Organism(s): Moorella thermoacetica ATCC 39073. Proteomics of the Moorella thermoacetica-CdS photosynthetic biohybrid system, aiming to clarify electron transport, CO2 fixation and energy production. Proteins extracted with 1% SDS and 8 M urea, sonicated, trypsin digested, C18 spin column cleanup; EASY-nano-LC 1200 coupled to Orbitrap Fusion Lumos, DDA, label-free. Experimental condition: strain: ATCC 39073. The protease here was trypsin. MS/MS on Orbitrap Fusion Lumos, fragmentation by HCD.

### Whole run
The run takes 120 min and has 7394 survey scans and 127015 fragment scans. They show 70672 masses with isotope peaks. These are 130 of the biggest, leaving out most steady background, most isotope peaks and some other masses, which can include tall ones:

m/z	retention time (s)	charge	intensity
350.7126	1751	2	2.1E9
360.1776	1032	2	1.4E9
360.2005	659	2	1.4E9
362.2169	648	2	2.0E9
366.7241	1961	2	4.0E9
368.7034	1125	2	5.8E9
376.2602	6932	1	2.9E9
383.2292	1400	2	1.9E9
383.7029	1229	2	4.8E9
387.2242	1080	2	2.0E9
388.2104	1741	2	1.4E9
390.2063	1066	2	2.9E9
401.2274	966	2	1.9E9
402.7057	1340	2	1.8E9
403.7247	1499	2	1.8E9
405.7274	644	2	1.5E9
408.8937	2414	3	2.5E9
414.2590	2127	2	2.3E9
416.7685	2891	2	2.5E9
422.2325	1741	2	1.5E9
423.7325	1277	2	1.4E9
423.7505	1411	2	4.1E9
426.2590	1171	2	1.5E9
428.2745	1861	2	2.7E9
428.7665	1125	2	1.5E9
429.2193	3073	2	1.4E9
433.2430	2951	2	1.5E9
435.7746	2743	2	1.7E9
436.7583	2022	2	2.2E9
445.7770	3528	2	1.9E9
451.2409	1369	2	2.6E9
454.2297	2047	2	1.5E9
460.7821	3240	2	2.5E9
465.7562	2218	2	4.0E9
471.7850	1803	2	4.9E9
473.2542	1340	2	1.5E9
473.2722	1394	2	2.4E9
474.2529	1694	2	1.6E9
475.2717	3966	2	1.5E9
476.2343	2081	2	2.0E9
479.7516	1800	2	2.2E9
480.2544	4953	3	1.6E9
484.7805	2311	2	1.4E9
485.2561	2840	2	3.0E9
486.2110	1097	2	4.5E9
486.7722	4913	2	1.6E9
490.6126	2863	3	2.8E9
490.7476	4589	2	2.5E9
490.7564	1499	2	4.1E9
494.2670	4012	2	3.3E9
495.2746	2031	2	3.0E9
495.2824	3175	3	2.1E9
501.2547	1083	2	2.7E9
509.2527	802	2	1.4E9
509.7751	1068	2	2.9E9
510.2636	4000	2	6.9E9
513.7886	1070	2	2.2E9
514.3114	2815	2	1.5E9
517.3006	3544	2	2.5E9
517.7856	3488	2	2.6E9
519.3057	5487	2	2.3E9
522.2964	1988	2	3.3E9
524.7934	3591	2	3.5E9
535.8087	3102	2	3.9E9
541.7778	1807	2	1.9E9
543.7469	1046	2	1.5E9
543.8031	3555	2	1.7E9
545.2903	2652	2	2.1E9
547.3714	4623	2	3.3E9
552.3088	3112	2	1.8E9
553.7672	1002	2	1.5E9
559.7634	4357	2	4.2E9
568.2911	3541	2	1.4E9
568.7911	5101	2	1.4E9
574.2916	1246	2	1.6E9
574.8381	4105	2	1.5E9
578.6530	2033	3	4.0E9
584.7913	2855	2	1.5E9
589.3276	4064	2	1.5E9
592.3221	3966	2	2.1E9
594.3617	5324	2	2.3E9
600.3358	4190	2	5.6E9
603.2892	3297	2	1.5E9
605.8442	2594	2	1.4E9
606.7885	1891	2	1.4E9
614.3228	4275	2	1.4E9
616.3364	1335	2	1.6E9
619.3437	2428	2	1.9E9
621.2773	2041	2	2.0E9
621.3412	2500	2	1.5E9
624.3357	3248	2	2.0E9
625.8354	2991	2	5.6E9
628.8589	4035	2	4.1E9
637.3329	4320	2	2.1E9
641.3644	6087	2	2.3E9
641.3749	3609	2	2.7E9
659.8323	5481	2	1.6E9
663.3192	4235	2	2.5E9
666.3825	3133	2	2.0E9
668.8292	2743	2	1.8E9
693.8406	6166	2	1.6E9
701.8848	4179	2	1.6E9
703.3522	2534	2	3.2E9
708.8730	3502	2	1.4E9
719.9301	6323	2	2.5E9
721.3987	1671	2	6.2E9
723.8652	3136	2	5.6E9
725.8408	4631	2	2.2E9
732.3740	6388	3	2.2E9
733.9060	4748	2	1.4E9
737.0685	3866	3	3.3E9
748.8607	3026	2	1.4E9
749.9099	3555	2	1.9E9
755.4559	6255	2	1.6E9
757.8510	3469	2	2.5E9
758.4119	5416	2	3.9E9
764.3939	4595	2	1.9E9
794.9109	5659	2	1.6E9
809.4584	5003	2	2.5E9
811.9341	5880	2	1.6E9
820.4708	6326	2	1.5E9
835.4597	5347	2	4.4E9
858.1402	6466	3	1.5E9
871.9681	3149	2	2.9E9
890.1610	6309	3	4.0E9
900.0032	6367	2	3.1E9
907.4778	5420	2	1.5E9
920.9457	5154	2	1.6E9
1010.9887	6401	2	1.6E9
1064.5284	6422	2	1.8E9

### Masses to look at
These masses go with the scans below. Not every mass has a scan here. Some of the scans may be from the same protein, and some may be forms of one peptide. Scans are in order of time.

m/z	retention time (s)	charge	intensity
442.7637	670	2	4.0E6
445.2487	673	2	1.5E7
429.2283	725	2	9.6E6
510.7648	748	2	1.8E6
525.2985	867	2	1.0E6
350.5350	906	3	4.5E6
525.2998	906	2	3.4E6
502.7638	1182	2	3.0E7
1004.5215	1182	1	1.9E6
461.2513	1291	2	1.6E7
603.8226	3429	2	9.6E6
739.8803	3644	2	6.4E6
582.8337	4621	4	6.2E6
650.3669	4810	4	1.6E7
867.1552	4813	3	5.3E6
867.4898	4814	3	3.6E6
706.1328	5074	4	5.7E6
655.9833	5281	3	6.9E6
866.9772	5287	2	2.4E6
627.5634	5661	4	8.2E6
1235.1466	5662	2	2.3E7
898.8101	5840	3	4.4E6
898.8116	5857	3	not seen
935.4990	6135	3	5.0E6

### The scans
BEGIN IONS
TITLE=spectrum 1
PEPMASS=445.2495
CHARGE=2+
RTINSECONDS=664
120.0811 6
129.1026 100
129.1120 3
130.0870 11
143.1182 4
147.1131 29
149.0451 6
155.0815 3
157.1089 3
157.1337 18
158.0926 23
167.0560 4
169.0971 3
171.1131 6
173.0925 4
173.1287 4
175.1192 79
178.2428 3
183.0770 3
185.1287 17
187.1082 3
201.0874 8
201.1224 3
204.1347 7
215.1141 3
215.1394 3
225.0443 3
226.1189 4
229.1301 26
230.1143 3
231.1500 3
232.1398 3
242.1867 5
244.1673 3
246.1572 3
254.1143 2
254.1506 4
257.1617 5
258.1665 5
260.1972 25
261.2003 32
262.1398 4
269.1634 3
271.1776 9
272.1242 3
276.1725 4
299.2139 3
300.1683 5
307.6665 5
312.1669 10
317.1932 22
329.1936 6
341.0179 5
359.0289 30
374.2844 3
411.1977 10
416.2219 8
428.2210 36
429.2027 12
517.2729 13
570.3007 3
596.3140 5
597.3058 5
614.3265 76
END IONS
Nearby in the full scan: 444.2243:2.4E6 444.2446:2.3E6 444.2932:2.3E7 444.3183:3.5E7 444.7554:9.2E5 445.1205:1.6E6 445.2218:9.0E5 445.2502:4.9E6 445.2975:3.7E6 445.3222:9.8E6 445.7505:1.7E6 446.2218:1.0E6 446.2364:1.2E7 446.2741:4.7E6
Peak labels:
175.1192 y1
232.1398 y2
329.1936 y3
416.2219 y4
517.2729 y5
614.3265 y6
307.6665 y6++
276.1725 b2
157.1089 y1-H2O
158.0926 y1-NH3
215.1141 y2-NH3
312.1669 y3-NH3
596.3140 y6-H2O
597.3058 y6-NH3
120.0811 immonium F
129.1120 immonium R
Proposed sequence: FKPTSPGR
Confidence: probable, 95%
Other contenders: none
From: Large ribosomal subunit protein uL2 (rplB, Q2RFQ0)

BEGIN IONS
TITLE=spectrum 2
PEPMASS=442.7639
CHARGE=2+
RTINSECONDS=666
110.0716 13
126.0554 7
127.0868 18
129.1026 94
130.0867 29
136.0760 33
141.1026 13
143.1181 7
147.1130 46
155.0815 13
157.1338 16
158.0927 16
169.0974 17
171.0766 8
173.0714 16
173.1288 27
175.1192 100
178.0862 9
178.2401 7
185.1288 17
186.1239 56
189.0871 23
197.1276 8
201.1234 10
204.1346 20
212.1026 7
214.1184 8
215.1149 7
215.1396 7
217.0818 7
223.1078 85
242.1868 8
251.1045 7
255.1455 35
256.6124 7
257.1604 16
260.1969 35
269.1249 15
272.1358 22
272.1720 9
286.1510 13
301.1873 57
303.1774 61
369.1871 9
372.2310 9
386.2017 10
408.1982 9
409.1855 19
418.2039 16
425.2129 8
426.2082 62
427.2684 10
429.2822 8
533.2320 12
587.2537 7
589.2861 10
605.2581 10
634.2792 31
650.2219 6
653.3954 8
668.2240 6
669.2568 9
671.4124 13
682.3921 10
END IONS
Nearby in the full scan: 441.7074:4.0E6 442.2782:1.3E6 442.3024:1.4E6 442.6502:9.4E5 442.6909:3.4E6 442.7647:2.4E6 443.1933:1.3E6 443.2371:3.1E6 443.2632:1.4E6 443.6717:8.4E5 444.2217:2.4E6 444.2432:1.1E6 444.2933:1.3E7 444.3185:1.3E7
Peak labels:
147.1130 y1
204.1346 y2
301.1873 y3
429.2822 y4
671.4124 y6
214.1184 b2
129.1026 y1-H2O
130.0867 y1-NH3
653.3954 y6-H2O
186.1239 a2
Proposed sequence: NVELKPGK
Confidence: secure, 98%
Other contenders: none
From: Large ribosomal subunit protein uL2 (rplB, Q2RFQ0)

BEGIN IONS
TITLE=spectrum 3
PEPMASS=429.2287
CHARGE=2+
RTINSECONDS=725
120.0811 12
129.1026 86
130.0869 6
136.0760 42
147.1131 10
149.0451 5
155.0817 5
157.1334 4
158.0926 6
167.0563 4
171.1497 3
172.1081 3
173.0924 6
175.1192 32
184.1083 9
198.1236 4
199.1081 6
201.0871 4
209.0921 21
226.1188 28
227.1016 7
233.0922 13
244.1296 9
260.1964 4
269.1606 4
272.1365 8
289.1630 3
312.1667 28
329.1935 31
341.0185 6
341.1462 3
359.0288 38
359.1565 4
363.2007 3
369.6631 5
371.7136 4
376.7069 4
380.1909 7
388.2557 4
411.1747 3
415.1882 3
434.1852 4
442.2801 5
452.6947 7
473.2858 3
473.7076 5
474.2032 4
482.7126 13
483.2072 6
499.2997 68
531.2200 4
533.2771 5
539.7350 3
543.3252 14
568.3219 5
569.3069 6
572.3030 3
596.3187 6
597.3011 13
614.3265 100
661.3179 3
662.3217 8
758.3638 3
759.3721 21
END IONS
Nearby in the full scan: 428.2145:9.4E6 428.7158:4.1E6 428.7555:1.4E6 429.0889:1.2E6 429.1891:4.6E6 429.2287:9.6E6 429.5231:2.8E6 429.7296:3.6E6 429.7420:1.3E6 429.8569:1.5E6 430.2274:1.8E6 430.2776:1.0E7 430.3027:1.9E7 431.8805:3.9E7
Peak labels:
175.1192 y1
329.1935 y3
442.2801 y4
499.2997 y5
614.3265 y6
371.7136 y7++
244.1296 b2
359.1565 b3
158.0926 y1-NH3
312.1667 y3-NH3
596.3187 y6-H2O
597.3011 y6-NH3
363.2007 y7-NH3++
226.1188 b2-H2O
227.1016 b2-NH3
341.1462 b3-H2O
155.0817 int(PG)
Proposed sequence: DKDGIPGR
Confidence: secure, 99%
Other contenders: none
From: Large ribosomal subunit protein uL2 (rplB, Q2RFQ0)

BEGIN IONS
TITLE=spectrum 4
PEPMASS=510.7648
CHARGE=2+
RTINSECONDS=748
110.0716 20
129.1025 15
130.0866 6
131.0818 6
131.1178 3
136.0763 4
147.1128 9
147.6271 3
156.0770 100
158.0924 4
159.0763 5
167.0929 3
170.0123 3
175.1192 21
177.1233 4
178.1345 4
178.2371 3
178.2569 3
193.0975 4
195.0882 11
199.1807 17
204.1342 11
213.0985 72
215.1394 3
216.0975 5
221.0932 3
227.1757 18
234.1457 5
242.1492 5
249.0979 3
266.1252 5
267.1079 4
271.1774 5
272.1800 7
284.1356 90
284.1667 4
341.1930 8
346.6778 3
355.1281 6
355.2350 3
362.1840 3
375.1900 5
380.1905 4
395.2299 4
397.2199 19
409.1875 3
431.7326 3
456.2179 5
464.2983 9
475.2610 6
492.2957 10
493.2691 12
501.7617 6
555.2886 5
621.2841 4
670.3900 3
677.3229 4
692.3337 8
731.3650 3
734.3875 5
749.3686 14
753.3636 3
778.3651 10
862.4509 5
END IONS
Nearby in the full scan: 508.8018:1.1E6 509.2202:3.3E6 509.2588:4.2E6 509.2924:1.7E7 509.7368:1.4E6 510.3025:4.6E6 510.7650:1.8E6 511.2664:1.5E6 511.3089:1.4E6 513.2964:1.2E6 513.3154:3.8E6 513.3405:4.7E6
Peak labels:
147.1128 y1
734.3875 y7
862.4509 y9
431.7326 y9++
159.0763 b2
216.0975 b3
129.1025 y1-H2O
130.0866 y1-NH3
670.3900 y7-CH4SO
131.0818 a2
501.7617 parent-H2O++
Proposed sequence: SAGAGAQLM[Oxidation]AK
Confidence: uncertain, 50%
Other contenders: GTGELSELSK, outside chance, 5%; none of these, uncertain, 45%
The fragments do not clearly separate these candidates.
From: Large ribosomal subunit protein uL2 (rplB, Q2RFQ0), if the peptide is right

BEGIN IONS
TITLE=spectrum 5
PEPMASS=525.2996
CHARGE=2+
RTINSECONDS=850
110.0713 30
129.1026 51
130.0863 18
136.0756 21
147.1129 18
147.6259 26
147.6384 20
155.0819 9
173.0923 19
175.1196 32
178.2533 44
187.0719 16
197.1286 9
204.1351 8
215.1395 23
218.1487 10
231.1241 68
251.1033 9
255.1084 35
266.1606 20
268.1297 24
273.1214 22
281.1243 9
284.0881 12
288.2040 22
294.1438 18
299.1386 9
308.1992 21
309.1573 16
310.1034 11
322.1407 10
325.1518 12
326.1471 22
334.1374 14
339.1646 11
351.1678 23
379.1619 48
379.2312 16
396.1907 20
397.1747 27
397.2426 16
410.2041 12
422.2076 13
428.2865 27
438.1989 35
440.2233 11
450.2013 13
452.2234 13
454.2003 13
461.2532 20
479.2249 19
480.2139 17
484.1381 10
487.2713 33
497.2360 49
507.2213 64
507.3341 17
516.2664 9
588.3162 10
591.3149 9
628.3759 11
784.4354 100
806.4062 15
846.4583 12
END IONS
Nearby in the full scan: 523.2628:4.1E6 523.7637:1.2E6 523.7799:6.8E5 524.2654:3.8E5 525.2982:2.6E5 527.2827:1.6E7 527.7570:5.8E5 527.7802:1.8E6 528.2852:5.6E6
Peak labels:
147.1129 y1
204.1351 y2
487.2713 y4
588.3162 y5
784.4354 y7
461.2532 y8++
266.1606 b2
846.4583 b7
129.1026 y1-H2O
130.0863 y1-NH3
110.0713 immonium H
Proposed sequence: KHPVTPWGK
Confidence: secure, 99%
Other contenders: none
From: Large ribosomal subunit protein uL2 (rplB, Q2RFQ0)

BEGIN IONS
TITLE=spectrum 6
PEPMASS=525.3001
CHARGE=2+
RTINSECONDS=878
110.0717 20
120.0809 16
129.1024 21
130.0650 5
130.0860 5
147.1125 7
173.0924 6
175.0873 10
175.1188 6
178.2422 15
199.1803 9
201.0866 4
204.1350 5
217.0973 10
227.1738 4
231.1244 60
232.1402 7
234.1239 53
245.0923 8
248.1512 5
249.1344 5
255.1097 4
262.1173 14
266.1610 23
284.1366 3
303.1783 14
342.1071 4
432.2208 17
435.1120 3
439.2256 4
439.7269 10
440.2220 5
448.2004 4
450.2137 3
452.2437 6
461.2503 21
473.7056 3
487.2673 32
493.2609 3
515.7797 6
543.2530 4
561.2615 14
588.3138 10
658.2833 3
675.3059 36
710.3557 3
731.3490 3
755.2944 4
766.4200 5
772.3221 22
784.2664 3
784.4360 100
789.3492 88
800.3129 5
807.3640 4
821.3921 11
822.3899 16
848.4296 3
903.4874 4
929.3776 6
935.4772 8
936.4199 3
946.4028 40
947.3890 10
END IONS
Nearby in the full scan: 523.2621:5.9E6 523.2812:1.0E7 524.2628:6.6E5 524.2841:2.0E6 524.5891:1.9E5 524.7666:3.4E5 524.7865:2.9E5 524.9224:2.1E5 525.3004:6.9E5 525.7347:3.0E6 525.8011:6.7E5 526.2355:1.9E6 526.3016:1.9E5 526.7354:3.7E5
Same precursor as scan 5 and at about the same time. Recurring here: scan 5's b2, y1, y2, y4, y5, y7 and y8++.
Peak labels:
147.1125 y1
204.1350 y2
487.2673 y4
588.3138 y5
784.4360 y7
461.2503 y8++
266.1610 b2
903.4874 b8
452.2437 b8++
129.1024 y1-H2O
130.0860 y1-NH3
766.4200 y7-H2O
248.1512 b2-H2O
249.1344 b2-NH3
110.0717 immonium H
Proposed sequence: KHPVTPWGK
Confidence: secure, 99%
Other contenders: none
From: Large ribosomal subunit protein uL2 (rplB, Q2RFQ0)

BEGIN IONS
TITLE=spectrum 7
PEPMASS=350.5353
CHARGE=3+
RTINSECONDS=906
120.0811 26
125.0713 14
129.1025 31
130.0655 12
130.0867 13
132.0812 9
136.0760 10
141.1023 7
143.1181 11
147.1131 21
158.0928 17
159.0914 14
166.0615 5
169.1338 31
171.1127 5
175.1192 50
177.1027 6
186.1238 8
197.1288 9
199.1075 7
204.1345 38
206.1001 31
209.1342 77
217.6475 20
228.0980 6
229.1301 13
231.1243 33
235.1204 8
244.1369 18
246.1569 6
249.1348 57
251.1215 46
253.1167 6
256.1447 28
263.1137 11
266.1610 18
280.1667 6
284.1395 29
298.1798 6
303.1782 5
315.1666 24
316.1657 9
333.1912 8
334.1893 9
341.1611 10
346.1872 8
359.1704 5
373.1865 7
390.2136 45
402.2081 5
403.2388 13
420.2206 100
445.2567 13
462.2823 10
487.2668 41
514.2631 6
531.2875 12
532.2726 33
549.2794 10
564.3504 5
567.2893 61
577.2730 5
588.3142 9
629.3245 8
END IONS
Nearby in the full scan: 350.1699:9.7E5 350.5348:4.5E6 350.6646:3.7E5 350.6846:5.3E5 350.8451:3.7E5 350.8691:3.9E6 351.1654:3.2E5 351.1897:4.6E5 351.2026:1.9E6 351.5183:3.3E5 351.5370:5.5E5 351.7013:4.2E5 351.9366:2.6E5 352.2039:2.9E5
Same neutral mass as scan 5, at another charge. Recurring here: that scan's b2, y1, y2, y4 and y5.
Peak labels:
147.1131 y1
204.1345 y2
390.2136 y3
487.2668 y4
244.1369 y4++
588.3142 y5
266.1610 b2
462.2823 b4
129.1025 y1-H2O
130.0867 y1-NH3
186.1238 y2-H2O
373.1865 y3-NH3
249.1348 b2-NH3
125.0713 b2-NH3++
346.1872 b3-NH3
445.2567 b4-NH3
334.1893 int(HPV)
341.1611 int(PWG)
159.0914 immonium W
Proposed sequence: KHPVTPWGK
Confidence: secure, 99%
Other contenders: none
From: Large ribosomal subunit protein uL2 (rplB, Q2RFQ0)

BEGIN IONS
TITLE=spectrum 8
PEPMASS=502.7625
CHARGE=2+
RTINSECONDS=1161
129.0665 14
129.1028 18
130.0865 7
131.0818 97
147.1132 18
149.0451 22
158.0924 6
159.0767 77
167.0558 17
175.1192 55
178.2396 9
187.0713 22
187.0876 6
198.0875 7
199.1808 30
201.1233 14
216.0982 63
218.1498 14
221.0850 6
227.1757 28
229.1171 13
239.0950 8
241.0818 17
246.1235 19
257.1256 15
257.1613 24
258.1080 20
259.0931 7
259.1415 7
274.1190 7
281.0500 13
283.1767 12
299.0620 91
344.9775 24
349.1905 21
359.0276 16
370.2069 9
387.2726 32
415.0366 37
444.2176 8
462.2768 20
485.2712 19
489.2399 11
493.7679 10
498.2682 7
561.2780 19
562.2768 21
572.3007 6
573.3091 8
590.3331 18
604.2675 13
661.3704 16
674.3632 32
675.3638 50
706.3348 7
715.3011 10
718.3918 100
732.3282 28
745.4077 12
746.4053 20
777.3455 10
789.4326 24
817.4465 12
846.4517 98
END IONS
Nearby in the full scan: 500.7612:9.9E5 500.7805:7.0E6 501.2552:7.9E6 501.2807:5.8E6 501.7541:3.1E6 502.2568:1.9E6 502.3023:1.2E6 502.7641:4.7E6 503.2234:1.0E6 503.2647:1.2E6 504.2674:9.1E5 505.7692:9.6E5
Peak labels:
147.1132 y1
218.1498 y2
349.1905 y3
462.2768 y4
590.3331 y5
661.3704 y6
718.3918 y7
789.4326 y8
846.4517 y9
159.0767 b2
216.0982 b3
129.1028 y1-H2O
130.0865 y1-NH3
201.1233 y2-NH3
573.3091 y5-NH3
198.0875 b3-H2O
131.0818 a2
129.0665 int(AG)
257.1256 int(GAQ)
370.2069 int(GAQL)
Proposed sequence: SAGAGAQLMAK
Confidence: secure, 99%
Other contenders: none
From: Large ribosomal subunit protein uL2 (rplB, Q2RFQ0)

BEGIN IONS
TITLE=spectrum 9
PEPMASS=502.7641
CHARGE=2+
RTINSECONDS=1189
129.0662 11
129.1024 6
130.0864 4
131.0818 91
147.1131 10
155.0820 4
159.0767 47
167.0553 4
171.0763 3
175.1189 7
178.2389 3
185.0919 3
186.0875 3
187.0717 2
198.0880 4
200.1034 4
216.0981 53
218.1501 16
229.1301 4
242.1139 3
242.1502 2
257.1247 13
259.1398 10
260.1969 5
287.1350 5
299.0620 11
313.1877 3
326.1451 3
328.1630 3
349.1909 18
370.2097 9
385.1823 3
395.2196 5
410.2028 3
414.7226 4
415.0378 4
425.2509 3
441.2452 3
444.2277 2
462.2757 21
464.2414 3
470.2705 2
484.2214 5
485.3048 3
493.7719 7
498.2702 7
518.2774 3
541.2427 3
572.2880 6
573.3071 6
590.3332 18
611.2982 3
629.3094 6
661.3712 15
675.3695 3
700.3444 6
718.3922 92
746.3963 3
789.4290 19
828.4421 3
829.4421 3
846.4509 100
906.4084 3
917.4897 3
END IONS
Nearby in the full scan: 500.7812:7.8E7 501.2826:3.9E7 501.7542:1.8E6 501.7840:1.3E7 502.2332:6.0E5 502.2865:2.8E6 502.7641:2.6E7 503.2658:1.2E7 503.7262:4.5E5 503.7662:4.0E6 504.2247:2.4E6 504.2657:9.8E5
The same precursor as scan 8 and at about the same time. Recurring here: scan 8's y2, y3, y4, y5, y6, y7, y8 and y9.
Peak labels:
147.1131 y1
218.1501 y2
349.1909 y3
462.2757 y4
590.3332 y5
661.3712 y6
718.3922 y7
789.4290 y8
395.2196 y8++
846.4509 y9
917.4897 y10
159.0767 b2
216.0981 b3
287.1350 b4
129.1024 y1-H2O
130.0864 y1-NH3
573.3071 y5-NH3
198.0880 b3-H2O
326.1451 b5-H2O
131.0818 a2
259.1398 a4
129.0662 int(AG)
186.0875 int(GAG)
200.1034 int(AQ)
242.1502 int(QL)
257.1247 int(GAQ)
313.1877 int(AQL)
328.1630 int(AGAQ)
370.2097 int(GAQL)
444.2277 int(AQLM)
Proposed sequence: SAGAGAQLMAK
Confidence: secure, 99%
Other contenders: none
From: Large ribosomal subunit protein uL2 (rplB, Q2RFQ0)

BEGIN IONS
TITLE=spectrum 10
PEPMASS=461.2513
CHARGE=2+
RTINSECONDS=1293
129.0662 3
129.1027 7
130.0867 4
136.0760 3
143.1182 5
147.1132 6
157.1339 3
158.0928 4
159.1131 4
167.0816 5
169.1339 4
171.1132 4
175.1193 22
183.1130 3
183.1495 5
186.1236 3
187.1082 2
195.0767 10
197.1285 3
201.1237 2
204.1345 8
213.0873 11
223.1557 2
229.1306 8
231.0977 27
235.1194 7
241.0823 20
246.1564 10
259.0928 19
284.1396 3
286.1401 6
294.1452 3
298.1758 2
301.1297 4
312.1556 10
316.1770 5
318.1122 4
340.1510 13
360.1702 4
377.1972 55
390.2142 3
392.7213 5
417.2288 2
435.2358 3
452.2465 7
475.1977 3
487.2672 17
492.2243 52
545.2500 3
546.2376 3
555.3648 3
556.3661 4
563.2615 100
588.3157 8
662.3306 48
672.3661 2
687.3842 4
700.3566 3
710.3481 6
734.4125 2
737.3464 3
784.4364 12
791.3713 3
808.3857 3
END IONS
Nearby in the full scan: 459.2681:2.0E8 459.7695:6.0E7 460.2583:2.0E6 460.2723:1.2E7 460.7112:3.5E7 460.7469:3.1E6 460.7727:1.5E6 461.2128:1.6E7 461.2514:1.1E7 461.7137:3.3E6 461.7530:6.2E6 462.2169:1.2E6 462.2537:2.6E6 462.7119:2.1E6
Compared with scan 7, this peptide measures about 128.10 Da lighter. Shared peaks include scan 7's y1, y2, y3, y4 and y5.
Peak labels:
147.1132 y1
204.1345 y2
390.2142 y3
487.2672 y4
588.3157 y5
687.3842 y6
784.4364 y7
392.7213 y7++
235.1194 b2
435.2358 b4
129.1027 y1-H2O
130.0867 y1-NH3
186.1236 y2-H2O
187.1082 y2-NH3
316.1770 b3-H2O
417.2288 b4-H2O
700.3566 b6-H2O
452.2465 parent-H2O++
Proposed sequence: HPVTPWGK
Confidence: secure, 99%
Other contenders: none
From: Large ribosomal subunit protein uL2 (rplB, Q2RFQ0)

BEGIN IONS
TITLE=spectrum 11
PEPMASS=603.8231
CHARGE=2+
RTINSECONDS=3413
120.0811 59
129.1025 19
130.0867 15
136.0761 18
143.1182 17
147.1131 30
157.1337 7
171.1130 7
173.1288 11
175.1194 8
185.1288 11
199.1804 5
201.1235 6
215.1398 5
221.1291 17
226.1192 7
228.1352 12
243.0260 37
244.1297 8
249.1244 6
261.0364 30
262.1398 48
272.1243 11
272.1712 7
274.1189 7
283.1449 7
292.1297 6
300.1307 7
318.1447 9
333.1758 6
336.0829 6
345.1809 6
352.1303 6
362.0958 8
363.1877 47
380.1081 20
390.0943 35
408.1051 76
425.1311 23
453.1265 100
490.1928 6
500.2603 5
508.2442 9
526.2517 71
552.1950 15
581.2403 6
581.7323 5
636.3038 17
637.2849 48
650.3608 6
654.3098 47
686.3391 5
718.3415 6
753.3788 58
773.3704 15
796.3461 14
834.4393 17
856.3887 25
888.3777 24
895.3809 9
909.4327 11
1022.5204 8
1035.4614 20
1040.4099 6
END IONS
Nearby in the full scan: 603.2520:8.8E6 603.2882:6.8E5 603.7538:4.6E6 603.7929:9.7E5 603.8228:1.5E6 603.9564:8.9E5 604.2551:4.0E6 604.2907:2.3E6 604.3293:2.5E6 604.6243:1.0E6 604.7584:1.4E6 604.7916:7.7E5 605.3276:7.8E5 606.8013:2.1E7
Peak labels:
147.1131 y1
333.1758 y3
796.3461 y7
909.4327 y8
1022.5204 y9
185.1288 b2
129.1025 y1-H2O
130.0867 y1-NH3
157.1337 a2
136.0761 immonium Y
Proposed sequence: IALINYADGEK
Confidence: favoured, 80%
Other contenders: none of these, outside chance, 20%
From: Large ribosomal subunit protein uL2 (rplB, Q2RFQ0), if the peptide is right

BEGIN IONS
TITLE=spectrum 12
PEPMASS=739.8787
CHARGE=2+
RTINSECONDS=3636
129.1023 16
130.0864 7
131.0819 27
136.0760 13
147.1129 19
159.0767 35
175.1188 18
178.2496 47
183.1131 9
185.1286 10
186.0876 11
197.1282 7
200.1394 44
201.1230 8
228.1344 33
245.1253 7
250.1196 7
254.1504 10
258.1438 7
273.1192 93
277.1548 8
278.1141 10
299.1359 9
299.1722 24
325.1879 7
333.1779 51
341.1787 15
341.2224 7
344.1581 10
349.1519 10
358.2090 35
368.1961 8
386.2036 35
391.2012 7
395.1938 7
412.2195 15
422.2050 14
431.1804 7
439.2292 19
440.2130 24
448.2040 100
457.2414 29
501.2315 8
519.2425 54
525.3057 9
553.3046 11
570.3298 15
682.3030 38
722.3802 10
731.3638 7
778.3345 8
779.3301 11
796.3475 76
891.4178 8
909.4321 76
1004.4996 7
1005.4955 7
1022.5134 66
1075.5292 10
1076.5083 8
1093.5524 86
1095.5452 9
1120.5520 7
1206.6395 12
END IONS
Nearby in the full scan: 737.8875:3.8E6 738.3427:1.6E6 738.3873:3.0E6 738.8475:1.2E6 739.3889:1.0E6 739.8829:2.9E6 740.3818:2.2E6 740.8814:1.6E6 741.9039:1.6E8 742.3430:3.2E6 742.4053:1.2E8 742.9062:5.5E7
Peak labels:
147.1129 y1
333.1779 y3
448.2040 y4
519.2425 y5
682.3030 y6
796.3475 y7
909.4321 y8
1022.5134 y9
1093.5524 y10
1206.6395 y11
159.0767 b2
273.1192 b3
386.2036 b4
457.2414 b5
570.3298 b6
129.1023 y1-H2O
130.0864 y1-NH3
258.1438 y2-H2O
431.1804 y4-NH3
501.2315 y5-H2O
778.3345 y7-H2O
891.4178 y8-H2O
1004.4996 y9-H2O
1005.4955 y9-NH3
368.1961 b4-H2O
439.2292 b5-H2O
440.2130 b5-NH3
131.0819 a2
245.1253 a3
358.2090 a4
731.3638 parent-NH3++
185.1286 int(IA)
186.0876 int(AN)
200.1394 int(NI-CO)
228.1344 int(NI)
250.1196 int(NY-CO)
278.1141 int(NY)
299.1722 int(ANI)
349.1519 int(NYA)
391.2012 int(INY)
136.0760 immonium Y
Proposed sequence: SANIALINYADGEK
Confidence: secure, 99%
Other contenders: none
From: Large ribosomal subunit protein uL2 (rplB, Q2RFQ0)

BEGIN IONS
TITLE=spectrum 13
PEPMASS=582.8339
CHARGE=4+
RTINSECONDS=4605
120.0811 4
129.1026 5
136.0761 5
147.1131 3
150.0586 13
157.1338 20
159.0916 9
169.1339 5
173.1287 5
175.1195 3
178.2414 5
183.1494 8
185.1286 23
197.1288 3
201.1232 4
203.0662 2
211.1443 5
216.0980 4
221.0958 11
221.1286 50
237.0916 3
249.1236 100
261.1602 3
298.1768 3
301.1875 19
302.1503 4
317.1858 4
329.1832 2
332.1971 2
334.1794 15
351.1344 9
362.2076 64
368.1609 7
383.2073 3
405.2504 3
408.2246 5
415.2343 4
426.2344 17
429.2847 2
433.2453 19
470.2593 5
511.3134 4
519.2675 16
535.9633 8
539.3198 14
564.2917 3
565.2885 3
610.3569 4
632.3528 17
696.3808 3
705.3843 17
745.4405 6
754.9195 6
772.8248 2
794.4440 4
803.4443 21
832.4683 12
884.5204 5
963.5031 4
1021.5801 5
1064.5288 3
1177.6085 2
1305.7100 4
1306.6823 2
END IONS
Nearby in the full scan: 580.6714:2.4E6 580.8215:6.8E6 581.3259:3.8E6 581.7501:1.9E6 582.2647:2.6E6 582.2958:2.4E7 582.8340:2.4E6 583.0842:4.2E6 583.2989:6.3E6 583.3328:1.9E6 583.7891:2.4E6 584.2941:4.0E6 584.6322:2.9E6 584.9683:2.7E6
Against scan 2, this peptide measures about 1443.79 Da heavier. Shared peaks include that scan's y1, y3 and y4.
Peak labels:
147.1131 y1
301.1875 y3
429.2847 y4
884.5204 y8
1021.5801 y9
705.3843 y13++
754.9195 y14++
803.4443 y15++
535.9633 y15+++
185.1286 b2
610.3569 b6
129.1026 y1-H2O
696.3808 y13-H2O++
794.4440 y15-H2O++
157.1338 a2
298.1768 int(PLS)
329.1832 int(LSQ)
426.2344 int(PLSQ)
539.3198 int(PLSQI)
Proposed sequence: ALPLSQIPVGTMVHNVELKPGK
Confidence: probable, 90%
Other contenders: none
From: Large ribosomal subunit protein uL2 (rplB, Q2RFQ0)

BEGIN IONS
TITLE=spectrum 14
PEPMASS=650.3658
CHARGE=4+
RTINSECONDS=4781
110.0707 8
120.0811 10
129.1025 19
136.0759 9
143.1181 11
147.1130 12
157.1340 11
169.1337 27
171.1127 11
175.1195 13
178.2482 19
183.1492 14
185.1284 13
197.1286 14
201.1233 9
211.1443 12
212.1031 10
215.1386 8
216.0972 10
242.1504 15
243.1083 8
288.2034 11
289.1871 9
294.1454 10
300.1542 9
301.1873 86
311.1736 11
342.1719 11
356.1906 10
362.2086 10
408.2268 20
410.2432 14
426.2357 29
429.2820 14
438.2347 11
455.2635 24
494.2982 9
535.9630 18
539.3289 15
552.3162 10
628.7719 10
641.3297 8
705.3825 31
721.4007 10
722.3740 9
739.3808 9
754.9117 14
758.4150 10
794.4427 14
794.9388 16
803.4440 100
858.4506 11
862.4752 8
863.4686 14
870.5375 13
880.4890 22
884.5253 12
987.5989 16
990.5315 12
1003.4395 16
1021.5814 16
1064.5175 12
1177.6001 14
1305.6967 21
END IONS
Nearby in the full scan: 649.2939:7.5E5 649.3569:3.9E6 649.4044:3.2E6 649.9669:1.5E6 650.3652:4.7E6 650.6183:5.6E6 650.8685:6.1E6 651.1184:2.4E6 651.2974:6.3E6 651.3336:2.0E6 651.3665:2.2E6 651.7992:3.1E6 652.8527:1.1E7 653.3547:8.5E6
Relative to scan 13, this peptide measures about 270.13 Da heavier. Shared peaks include scan 13's y3, y4, y8, y9, y13++, y14++, y15++ and y15+++. Moved by the same mass: that scan's b2 to 455.2635 (b5 here), b6 to 880.4890 (b9 here).
Peak labels:
147.1130 y1
301.1873 y3
429.2820 y4
884.5253 y8
1021.5814 y9
705.3825 y13++
754.9117 y14++
803.4440 y15++
535.9630 y15+++
455.2635 b5
552.3162 b6
880.4890 b9
794.4427 y15-H2O++
794.9388 y15-NH3++
438.2347 b5-NH3
862.4752 b9-H2O
863.4686 b9-NH3
129.1025 a2
157.1340 int(AL-CO)
169.1337 int(PV-CO)
183.1492 int(LP-CO)
185.1284 int(AL)
197.1286 int(PV)
201.1233 int(LS)
211.1443 int(LP)
216.0972 int(SQ)
242.1504 int(QI)
243.1083 int(GNA)
356.1906 int(GNAL)
426.2357 int(PLSQ)
110.0707 immonium H
Proposed sequence: VGNALPLSQIPVGTMVHNVELKPGK
Confidence: secure, 99%
Other contenders: none
From: Large ribosomal subunit protein uL2 (rplB, Q2RFQ0)

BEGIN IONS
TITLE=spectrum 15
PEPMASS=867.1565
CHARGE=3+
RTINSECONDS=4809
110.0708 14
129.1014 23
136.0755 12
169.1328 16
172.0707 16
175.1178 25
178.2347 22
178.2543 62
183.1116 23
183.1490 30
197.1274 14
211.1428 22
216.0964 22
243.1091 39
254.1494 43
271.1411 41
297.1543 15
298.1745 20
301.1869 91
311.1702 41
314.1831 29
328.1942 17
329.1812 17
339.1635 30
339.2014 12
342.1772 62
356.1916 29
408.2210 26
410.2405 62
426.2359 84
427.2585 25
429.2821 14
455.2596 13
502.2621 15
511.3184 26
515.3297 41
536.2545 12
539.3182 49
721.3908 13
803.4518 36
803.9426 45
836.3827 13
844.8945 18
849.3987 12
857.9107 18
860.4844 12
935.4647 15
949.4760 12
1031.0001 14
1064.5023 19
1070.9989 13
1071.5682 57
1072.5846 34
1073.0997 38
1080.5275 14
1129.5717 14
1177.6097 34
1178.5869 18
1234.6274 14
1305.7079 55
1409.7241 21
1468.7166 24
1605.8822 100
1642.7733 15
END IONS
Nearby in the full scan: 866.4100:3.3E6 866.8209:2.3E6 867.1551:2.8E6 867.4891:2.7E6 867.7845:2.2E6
Peak labels:
301.1869 y3
429.2821 y4
1605.8822 y15
803.4518 y15++
1072.5846 y20++
271.1411 b3
342.1772 b4
455.2596 b5
129.1014 a2
314.1831 a4
243.1091 int(GNA)
254.1494 int(PVG)
298.1745 int(PLS)
311.1702 int(LSQ-H2O)
329.1812 int(LSQ)
339.2014 int(QIP)
356.1916 int(GNAL)
426.2359 int(PLSQ)
539.3182 int(PLSQI)
110.0708 immonium H
Proposed sequence: VGNALPLSQIPVGTMVHNVELKPGK picked at isotope +1
Confidence: probable, 90%
Other contenders: none
From: Large ribosomal subunit protein uL2 (rplB, Q2RFQ0)

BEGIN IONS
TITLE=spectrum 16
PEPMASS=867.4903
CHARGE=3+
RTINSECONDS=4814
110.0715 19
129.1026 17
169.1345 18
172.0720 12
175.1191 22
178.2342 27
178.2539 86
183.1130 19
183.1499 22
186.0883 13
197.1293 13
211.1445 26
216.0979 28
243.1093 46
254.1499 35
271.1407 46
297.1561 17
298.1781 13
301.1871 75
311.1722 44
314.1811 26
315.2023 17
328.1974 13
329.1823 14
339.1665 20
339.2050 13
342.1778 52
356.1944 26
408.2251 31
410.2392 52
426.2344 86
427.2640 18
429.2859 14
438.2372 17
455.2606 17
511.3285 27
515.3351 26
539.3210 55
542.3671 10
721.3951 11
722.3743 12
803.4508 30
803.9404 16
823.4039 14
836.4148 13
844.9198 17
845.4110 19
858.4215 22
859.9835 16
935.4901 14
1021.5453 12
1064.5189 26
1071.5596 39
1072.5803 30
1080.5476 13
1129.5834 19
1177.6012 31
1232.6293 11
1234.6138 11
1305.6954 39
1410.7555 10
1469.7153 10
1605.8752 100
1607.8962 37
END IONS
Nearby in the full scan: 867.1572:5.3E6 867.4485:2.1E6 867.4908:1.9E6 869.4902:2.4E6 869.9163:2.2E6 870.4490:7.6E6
Peak labels:
301.1871 y3
429.2859 y4
542.3671 y5
1605.8752 y15
803.4508 y15++
859.9835 y16++
271.1407 b3
342.1778 b4
455.2606 b5
438.2372 b5-NH3
129.1026 a2
314.1811 a4
427.2640 a5
243.1093 int(GNA)
254.1499 int(PVG)
298.1781 int(PLS)
311.1722 int(LSQ-H2O)
329.1823 int(LSQ)
339.2050 int(QIP)
356.1944 int(GNAL)
426.2344 int(PLSQ)
539.3210 int(PLSQI)
110.0715 immonium H
Proposed sequence: VGNALPLSQIPVGTMVHNVELKPGK picked at isotope +2
Confidence: probable, 90%
Other contenders: none
From: Large ribosomal subunit protein uL2 (rplB, Q2RFQ0)

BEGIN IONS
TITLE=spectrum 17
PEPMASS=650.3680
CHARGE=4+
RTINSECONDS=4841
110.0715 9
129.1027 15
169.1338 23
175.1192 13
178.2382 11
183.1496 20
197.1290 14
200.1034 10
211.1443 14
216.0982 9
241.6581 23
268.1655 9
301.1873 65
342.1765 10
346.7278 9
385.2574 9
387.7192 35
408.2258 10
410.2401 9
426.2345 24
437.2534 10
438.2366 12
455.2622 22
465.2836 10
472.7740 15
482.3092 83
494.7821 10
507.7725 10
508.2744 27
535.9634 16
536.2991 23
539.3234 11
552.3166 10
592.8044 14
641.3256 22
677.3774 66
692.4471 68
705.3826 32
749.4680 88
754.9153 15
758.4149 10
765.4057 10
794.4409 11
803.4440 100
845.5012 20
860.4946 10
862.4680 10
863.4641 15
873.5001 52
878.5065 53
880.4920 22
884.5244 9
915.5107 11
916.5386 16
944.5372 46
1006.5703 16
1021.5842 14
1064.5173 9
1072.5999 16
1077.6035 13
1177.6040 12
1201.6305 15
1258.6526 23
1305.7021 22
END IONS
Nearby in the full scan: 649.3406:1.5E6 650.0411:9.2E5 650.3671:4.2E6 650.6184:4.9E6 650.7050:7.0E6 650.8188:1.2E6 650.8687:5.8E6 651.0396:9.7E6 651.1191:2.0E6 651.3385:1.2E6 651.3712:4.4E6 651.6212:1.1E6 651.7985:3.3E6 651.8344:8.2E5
Same precursor as scan 14. Recurring here: scan 14's b9, y3, y8, y9, y13++, y14++, y15++ and y15+++.
Peak labels:
301.1873 y3
884.5244 y8
1021.5842 y9
705.3826 y13++
754.9153 y14++
803.4440 y15++
535.9634 y15+++
1072.5999 y20++
342.1765 b4
455.2622 b5
552.3166 b6
880.4920 b9
794.4409 y15-H2O++
915.5107 y17-NH3++
437.2534 b5-H2O
438.2366 b5-NH3
862.4680 b9-H2O
863.4641 b9-NH3
129.1027 a2
426.2345 int(PLSQ)
539.3234 int(PLSQI)
110.0715 immonium H
536.2991 y15+++ M+1
Proposed sequence: VGNALPLSQIPVGTMVHNVELKPGK
Confidence: probable, 90%
Other contenders: none
From: Large ribosomal subunit protein uL2 (rplB, Q2RFQ0)
Probable second peptide in the scan: YRPFLPVAQEGPLPPLR [z=3] - y1 175.1192, y3 385.2574, y4 482.3092, b5 677.3774, y6 692.4471, y7 749.4680, b7 873.5001, y8 878.5065, b8 944.5372, y9 1006.5703, y10 1077.6035, b10 1201.6305, b11 1258.6526

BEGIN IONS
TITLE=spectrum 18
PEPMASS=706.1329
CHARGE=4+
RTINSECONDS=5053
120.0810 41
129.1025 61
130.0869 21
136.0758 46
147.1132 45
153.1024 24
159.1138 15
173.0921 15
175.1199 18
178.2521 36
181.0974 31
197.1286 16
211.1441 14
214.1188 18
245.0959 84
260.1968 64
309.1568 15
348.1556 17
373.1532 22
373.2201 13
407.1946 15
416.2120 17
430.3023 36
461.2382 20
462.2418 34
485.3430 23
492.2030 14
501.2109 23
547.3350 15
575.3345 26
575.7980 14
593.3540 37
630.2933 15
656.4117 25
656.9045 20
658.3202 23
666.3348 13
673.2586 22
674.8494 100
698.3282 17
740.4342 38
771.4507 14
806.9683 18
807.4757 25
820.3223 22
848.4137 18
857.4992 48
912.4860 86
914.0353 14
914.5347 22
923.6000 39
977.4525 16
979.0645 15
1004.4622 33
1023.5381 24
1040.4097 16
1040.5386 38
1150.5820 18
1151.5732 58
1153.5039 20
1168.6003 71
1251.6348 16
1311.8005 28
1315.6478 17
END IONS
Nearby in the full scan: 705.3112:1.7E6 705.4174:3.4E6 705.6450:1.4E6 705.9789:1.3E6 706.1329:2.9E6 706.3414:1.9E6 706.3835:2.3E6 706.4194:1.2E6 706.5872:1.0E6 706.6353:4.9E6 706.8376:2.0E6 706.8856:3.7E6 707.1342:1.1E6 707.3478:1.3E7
Peak labels:
147.1132 y1
485.3430 y4
923.6000 y8
1311.8005 y11
656.4117 y11++
771.4507 y13++
806.9683 y14++
857.4992 y15++
914.0353 y16++
129.1025 y1-H2O
130.0869 y1-NH3
630.2933 b6-H2O
977.4525 b9-H2O
348.1556 int(FAE)
407.1946 int(STFA)
461.2382 int(FAEI)
120.0810 immonium F
136.0758 immonium Y
807.4757 y14++ M+1
914.5347 y16++ M+1
Proposed sequence: QMTVSTFAEITATEPYKPLVEPLKK
Confidence: probable, 90%
Other contenders: none
From: Large ribosomal subunit protein uL2 (rplB, Q2RFQ0)

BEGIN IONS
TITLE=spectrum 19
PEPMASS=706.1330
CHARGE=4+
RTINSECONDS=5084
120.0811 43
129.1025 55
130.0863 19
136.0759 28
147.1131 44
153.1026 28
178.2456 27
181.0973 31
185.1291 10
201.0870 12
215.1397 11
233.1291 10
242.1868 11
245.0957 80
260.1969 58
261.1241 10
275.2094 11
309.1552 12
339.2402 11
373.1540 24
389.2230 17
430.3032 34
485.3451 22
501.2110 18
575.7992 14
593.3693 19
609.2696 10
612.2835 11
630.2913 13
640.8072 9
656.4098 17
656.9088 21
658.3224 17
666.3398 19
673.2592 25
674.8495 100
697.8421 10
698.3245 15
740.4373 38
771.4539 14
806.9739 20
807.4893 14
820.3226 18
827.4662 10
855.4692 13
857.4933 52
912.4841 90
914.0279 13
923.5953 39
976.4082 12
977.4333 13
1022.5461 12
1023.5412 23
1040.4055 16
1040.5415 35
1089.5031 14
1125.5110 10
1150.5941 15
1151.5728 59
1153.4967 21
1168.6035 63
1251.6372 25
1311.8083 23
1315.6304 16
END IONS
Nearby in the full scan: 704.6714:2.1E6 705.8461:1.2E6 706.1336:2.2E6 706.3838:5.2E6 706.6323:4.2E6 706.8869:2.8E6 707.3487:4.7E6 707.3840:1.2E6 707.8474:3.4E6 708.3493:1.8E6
Same precursor as scan 18. Shared peaks include scan 18's y4, y8, y11, y11++, y13++, y14++, y15++ and y16++.
Peak labels:
147.1131 y1
275.2094 y2
485.3451 y4
923.5953 y8
1311.8083 y11
656.4098 y11++
771.4539 y13++
806.9739 y14++
857.4933 y15++
914.0279 y16++
129.1025 y1-H2O
130.0863 y1-NH3
630.2913 b6-H2O
977.4333 b9-H2O
339.2402 int(KPL)
389.2230 int(PYK)
120.0811 immonium F
136.0759 immonium Y
656.9088 y11++ M+1
Proposed sequence: QMTVSTFAEITATEPYKPLVEPLKK
Confidence: probable, 90%
Other contenders: none
From: Large ribosomal subunit protein uL2 (rplB, Q2RFQ0)

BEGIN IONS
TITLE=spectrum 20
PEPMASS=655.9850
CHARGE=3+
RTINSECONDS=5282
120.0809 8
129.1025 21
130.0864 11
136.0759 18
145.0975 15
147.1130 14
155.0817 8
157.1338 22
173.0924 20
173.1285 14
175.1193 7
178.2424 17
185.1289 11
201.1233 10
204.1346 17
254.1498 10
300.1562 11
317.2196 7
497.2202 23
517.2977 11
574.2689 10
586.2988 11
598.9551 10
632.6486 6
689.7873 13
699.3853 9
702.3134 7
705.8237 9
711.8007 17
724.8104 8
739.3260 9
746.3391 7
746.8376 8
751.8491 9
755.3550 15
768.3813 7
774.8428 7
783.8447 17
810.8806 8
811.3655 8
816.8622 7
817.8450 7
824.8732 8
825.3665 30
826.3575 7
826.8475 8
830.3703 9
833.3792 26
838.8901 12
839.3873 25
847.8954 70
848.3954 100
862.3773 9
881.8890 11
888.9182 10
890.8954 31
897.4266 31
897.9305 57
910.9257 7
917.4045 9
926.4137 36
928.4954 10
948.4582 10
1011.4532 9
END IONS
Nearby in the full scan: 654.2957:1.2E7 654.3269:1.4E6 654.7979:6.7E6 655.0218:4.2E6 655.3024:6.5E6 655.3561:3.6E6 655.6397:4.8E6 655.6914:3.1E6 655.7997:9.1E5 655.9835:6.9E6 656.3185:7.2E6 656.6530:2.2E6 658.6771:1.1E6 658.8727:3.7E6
Peak labels:
147.1130 y1
204.1346 y2
317.2196 y3
1011.4532 y8
705.8237 y12++
755.3550 y13++
847.8954 y15++
897.4266 y16++
173.0924 b2
129.1025 y1-H2O
130.0864 y1-NH3
746.8376 y13-NH3++
838.8901 y15-H2O++
839.3873 y15-NH3++
888.9182 y16-NH3++
155.0817 b2-H2O
254.1498 b3-H2O
145.0975 a2
848.3954 y15++ M+1
897.9305 y16++ M+1
Proposed sequence: ATVGQVGNLDWENINIGK with a calcium ion in place of two protons (+37.947 Da) (unlocalised)
Confidence: probable, 90%
Other contenders: none
From: Large ribosomal subunit protein uL2 (rplB, Q2RFQ0)

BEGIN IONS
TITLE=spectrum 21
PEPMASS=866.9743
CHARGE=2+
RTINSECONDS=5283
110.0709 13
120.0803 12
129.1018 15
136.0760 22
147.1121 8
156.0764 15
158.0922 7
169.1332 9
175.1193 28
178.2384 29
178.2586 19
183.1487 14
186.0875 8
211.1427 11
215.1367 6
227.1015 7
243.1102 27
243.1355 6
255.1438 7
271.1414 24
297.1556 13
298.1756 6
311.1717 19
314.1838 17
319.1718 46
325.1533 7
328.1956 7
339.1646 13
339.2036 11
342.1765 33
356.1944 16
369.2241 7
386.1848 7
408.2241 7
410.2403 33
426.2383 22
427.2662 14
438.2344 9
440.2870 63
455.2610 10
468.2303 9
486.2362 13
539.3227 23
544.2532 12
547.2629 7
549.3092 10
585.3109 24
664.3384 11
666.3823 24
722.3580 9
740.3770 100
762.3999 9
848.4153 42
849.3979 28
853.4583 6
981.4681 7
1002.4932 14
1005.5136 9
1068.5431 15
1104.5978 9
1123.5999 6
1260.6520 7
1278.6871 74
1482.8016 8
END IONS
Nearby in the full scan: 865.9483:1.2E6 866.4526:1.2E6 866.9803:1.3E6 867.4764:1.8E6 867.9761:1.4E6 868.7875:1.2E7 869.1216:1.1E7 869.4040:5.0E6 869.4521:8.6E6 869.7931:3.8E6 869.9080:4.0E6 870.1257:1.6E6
Relative to scan 17, the neutral mass is about 865.51 Da lighter. Recurring here: scan 17's b4 and b5. Shifted by that mass: that scan's y9 to 156.0764 (y1 here).
Peak labels:
156.0764 y1
255.1438 y2
386.1848 y3
544.2532 y5
740.3770 y7
853.4583 y8
1068.5431 y10
1278.6871 y12
271.1414 b3
342.1765 b4
455.2610 b5
722.3580 y7-H2O
325.1533 b4-NH3
438.2344 b5-NH3
129.1018 a2
314.1838 a4
427.2662 a5
243.1102 int(GNA)
298.1756 int(PLS)
339.2036 int(QIP)
356.1944 int(GNAL)
486.2362 int(PVGTM)
110.0709 immonium H
Proposed sequence: VGNALPLSQIPVGTMVH
Confidence: secure, 99%
Other contenders: none
From: Large ribosomal subunit protein uL2 (rplB, Q2RFQ0)

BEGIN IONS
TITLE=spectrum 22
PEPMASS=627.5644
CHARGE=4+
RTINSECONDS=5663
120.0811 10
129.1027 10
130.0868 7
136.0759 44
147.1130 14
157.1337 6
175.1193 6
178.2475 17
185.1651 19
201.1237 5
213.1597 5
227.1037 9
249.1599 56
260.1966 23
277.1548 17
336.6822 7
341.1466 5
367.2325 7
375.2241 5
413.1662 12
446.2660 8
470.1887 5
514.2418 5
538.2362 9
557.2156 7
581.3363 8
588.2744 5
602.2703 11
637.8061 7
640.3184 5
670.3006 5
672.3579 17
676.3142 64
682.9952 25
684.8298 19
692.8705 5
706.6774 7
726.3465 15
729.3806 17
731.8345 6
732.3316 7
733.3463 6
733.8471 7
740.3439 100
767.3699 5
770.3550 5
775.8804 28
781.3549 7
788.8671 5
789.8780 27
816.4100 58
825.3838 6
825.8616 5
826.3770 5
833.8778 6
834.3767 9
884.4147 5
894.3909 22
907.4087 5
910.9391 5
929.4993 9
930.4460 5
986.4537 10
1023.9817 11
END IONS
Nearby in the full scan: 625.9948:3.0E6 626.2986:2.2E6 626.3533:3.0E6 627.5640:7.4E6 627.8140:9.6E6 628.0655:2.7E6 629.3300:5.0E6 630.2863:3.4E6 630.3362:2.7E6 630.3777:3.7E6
Peak labels:
147.1130 y1
260.1966 y2
375.2241 y3
446.2660 y4
672.3579 y6
336.6822 y6++
729.3806 y7
816.4100 y8
929.4993 y9
733.3463 y14++
910.9391 y17++
1023.9817 y19++
277.1548 b2
129.1027 y1-H2O
130.0868 y1-NH3
788.8671 y15-NH3++
249.1599 a2
341.1466 int(PEN)
413.1662 int(PEAD)
136.0759 immonium Y
733.8471 y14++ M+1
Proposed sequence: YILAPENLQVGDQVISGPEADIK with a calcium ion in place of two protons (+37.947 Da); the site is not settled
Confidence: probable, 90%
Other contenders: none
From: Large ribosomal subunit protein uL2 (rplB, Q2RFQ0)

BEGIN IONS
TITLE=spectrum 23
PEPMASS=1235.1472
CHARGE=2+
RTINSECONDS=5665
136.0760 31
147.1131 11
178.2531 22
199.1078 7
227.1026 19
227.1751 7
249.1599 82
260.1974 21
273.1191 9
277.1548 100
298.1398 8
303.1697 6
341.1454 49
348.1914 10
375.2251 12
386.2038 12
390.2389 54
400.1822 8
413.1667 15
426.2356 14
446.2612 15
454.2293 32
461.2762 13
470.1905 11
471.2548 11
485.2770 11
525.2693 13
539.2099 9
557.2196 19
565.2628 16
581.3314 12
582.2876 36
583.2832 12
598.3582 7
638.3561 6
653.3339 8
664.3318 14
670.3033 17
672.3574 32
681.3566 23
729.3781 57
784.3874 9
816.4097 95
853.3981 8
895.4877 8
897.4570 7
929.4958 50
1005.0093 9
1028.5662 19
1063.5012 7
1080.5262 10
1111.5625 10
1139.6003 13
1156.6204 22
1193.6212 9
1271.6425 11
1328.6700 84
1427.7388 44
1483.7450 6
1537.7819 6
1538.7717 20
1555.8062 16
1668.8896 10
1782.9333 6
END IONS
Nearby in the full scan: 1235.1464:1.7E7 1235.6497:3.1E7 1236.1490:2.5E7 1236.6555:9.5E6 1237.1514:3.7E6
Compared with scan 22, this peptide measures about 37.95 Da lighter. Shared peaks include that scan's y1, y2, y3, y4, y6, y7, y8 and y9. Moved by the same mass, divided by the ion's charge: that scan's y19++ to 1005.0093.
Peak labels:
147.1131 y1
260.1974 y2
375.2251 y3
446.2612 y4
672.3574 y6
729.3781 y7
816.4097 y8
929.4958 y9
1028.5662 y10
1156.6204 y11
1271.6425 y12
1328.6700 y13
1427.7388 y14
1555.8062 y15
1668.8896 y16
1782.9333 y17
1005.0093 y19++
277.1548 b2
390.2389 b3
461.2762 b4
1139.6003 y11-NH3
1537.7819 y15-H2O
1538.7717 y15-NH3
784.3874 b7-NH3
249.1599 a2
199.1078 int(PE-CO)
227.1026 int(PE)
227.1751 int(IL)
298.1398 int(APE)
341.1454 int(PEN)
400.1822 int(QVGD)
413.1667 int(PEAD)
454.2293 int(PENL)
582.2876 int(PENLQ)
681.3566 int(PENLQV)
136.0760 immonium Y
Proposed sequence: YILAPENLQVGDQVISGPEADIK
Confidence: secure, 99%
Other contenders: none
From: Large ribosomal subunit protein uL2 (rplB, Q2RFQ0)
Probable second peptide in the scan: LVSGQLVDSSGTTITDSNISTVFK [z=2] - y5 581.3314, b6 598.3582, y8 895.4877, y10 1111.5625

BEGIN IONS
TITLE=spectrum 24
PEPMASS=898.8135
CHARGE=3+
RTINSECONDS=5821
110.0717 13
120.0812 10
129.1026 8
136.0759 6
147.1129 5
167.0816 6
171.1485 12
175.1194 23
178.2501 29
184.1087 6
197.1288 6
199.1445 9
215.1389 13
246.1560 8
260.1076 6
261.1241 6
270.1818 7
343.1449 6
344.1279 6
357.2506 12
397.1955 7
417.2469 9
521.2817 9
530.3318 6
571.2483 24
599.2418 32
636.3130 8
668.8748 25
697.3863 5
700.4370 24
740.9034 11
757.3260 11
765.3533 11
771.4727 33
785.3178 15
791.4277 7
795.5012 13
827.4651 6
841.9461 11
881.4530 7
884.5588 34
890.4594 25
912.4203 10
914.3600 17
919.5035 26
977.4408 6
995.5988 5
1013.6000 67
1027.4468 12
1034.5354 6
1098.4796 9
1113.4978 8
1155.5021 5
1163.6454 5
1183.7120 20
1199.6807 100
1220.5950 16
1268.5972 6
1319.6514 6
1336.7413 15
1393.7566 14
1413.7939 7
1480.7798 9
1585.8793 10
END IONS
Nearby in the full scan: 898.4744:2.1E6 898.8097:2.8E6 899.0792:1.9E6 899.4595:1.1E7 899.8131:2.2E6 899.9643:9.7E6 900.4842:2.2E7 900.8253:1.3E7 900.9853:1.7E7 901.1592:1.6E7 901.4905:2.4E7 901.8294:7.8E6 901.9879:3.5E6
Peak labels:
147.1129 y1
357.2506 y3
795.5012 y7
1183.7120 y10
1413.7939 y12
1585.8793 y14
260.1076 b2
129.1026 y1-H2O
343.1449 b3-H2O
344.1279 b3-NH3
977.4408 b9-H2O
120.0812 immonium F
136.0759 immonium Y
Proposed sequence: QMTVSTFAEITATEPYKPLVEPLK picked at isotope +1
Confidence: probable, 90%
Other contenders: none
From: Large ribosomal subunit protein uL2 (rplB, Q2RFQ0)

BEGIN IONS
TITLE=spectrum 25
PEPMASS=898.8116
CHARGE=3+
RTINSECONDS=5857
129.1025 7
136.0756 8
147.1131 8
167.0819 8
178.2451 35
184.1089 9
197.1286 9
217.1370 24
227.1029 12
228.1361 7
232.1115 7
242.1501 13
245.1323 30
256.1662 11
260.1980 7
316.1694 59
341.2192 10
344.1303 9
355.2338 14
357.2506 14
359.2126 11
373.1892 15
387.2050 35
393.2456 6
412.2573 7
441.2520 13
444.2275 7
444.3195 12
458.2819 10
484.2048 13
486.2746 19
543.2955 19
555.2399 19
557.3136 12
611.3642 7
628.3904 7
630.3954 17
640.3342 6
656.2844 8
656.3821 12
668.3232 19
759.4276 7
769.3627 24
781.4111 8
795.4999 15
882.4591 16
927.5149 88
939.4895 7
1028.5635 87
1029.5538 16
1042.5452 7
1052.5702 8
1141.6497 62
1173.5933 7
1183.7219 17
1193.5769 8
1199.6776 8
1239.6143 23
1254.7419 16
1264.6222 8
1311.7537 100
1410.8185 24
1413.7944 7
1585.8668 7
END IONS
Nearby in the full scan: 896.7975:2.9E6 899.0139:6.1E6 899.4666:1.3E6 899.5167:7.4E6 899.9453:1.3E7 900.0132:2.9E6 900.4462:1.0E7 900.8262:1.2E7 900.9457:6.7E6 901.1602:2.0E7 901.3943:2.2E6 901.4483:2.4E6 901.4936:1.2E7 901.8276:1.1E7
Peak labels:
147.1131 y1
260.1980 y2
357.2506 y3
795.4999 y7
1183.7219 y10
1413.7944 y12
129.1025 y1-H2O
344.1303 b3-NH3
232.1115 a2
136.0756 immonium Y
Proposed sequence: QMTVSTFAEITATEPYKPLVEPLK picked at isotope +1
Confidence: probable, 90%
Other contenders: none
From: Large ribosomal subunit protein uL2 (rplB, Q2RFQ0)

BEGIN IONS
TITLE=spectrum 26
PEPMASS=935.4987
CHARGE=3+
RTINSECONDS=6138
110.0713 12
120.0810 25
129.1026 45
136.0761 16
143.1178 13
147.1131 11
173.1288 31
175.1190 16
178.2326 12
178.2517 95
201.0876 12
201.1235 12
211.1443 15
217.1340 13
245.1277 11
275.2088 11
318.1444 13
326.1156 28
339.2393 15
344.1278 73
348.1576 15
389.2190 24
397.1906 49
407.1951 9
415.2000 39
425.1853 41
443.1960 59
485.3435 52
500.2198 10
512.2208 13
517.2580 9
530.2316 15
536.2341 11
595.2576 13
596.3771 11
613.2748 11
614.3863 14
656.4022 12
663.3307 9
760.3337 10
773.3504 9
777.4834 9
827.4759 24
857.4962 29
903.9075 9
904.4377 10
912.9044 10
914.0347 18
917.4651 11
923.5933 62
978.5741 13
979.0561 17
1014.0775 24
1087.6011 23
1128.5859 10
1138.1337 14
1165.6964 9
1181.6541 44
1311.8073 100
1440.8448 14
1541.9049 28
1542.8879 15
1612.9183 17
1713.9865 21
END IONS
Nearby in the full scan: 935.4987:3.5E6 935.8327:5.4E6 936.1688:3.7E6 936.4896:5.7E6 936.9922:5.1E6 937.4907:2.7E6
Compared with scan 18, this peptide measures about 17.03 Da lighter. Recurring here: that scan's y1, y4, y8, y11, y11++, y15++ and y16++.
Peak labels:
147.1131 y1
275.2088 y2
485.3435 y4
614.3863 y5
923.5933 y8
1311.8073 y11
656.4022 y11++
1440.8448 y12
1541.9049 y13
1612.9183 y14
1713.9865 y15
857.4962 y15++
914.0347 y16++
978.5741 y17++
1014.0775 y18++
1087.6011 y19++
1138.1337 y20++
1181.6541 y21++
344.1278 b3
443.1960 b4
530.2316 b5
129.1026 y1-H2O
596.3771 y5-H2O
326.1156 b3-H2O
425.1853 b4-H2O
512.2208 b5-H2O
613.2748 b6-H2O
760.3337 b7-H2O
415.2000 a4
173.1288 int(TV-CO)
201.0876 int(AE)
201.1235 int(TV)
211.1443 int(PL)
339.2393 int(KPL)
348.1576 int(FAE)
389.2190 int(PYK)
407.1951 int(STFA)
120.0810 immonium F
136.0761 immonium Y
Proposed sequence: [Gln->pyro-Glu]-QMTVSTFAEITATEPYKPLVEPLKK
Confidence: secure, 99%
Other contenders: none
From: Large ribosomal subunit protein uL2 (rplB, Q2RFQ0)

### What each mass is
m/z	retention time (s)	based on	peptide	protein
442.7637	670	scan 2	NVELKPGK	rplB
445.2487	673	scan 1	FKPTSPGR	rplB
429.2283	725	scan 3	DKDGIPGR	rplB
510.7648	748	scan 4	SAGAGAQLM[Oxidation]AK (only a guess)	rplB, if the peptide is right
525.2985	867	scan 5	KHPVTPWGK	rplB
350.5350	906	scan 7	KHPVTPWGK	rplB
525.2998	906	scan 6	KHPVTPWGK	rplB
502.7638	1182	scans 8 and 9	SAGAGAQLMAK	rplB
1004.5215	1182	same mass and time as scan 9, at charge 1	SAGAGAQLMAK	rplB
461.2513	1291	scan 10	HPVTPWGK	rplB
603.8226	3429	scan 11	IALINYADGEK (uncertain)	rplB, if the peptide is right
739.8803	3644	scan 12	SANIALINYADGEK	rplB
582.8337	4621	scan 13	ALPLSQIPVGTMVHNVELKPGK	rplB
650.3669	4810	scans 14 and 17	VGNALPLSQIPVGTMVHNVELKPGK	rplB
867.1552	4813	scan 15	VGNALPLSQIPVGTMVHNVELKPGK picked at isotope +1	rplB
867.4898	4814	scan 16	VGNALPLSQIPVGTMVHNVELKPGK picked at isotope +2	rplB
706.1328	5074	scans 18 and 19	QMTVSTFAEITATEPYKPLVEPLKK	rplB
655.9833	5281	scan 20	ATVGQVGNLDWENINIGK plus a calcium ion in place of two protons (+37.947 Da), site not determined	rplB
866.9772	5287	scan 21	VGNALPLSQIPVGTMVH	rplB
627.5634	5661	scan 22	YILAPENLQVGDQVISGPEADIK + a calcium ion in place of two protons (+37.947 Da) (site open)	rplB
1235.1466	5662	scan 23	YILAPENLQVGDQVISGPEADIK	rplB
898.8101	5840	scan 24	QMTVSTFAEITATEPYKPLVEPLK picked at isotope +1	rplB
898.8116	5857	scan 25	QMTVSTFAEITATEPYKPLVEPLK picked at isotope +1	rplB
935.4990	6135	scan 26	[Gln->pyro-Glu]-QMTVSTFAEITATEPYKPLVEPLKK	rplB

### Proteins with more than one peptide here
- Scans 1, 2, 3, 5, 6, 7, 8, 9, 10, 12, 13, 14, 15, 16, 17, 18, 19, 20, 21, 22, 23, 24, 25 and 26: 14 peptides of Large ribosomal subunit protein uL2 (rplB, Q2RFQ0). These scans cover residues 6-13, 15-39, 70-77, 88-101, 103-150, 157-167, 190-207 and 244-252 of its 276 residues. Scans 4 and 11 may belong here too.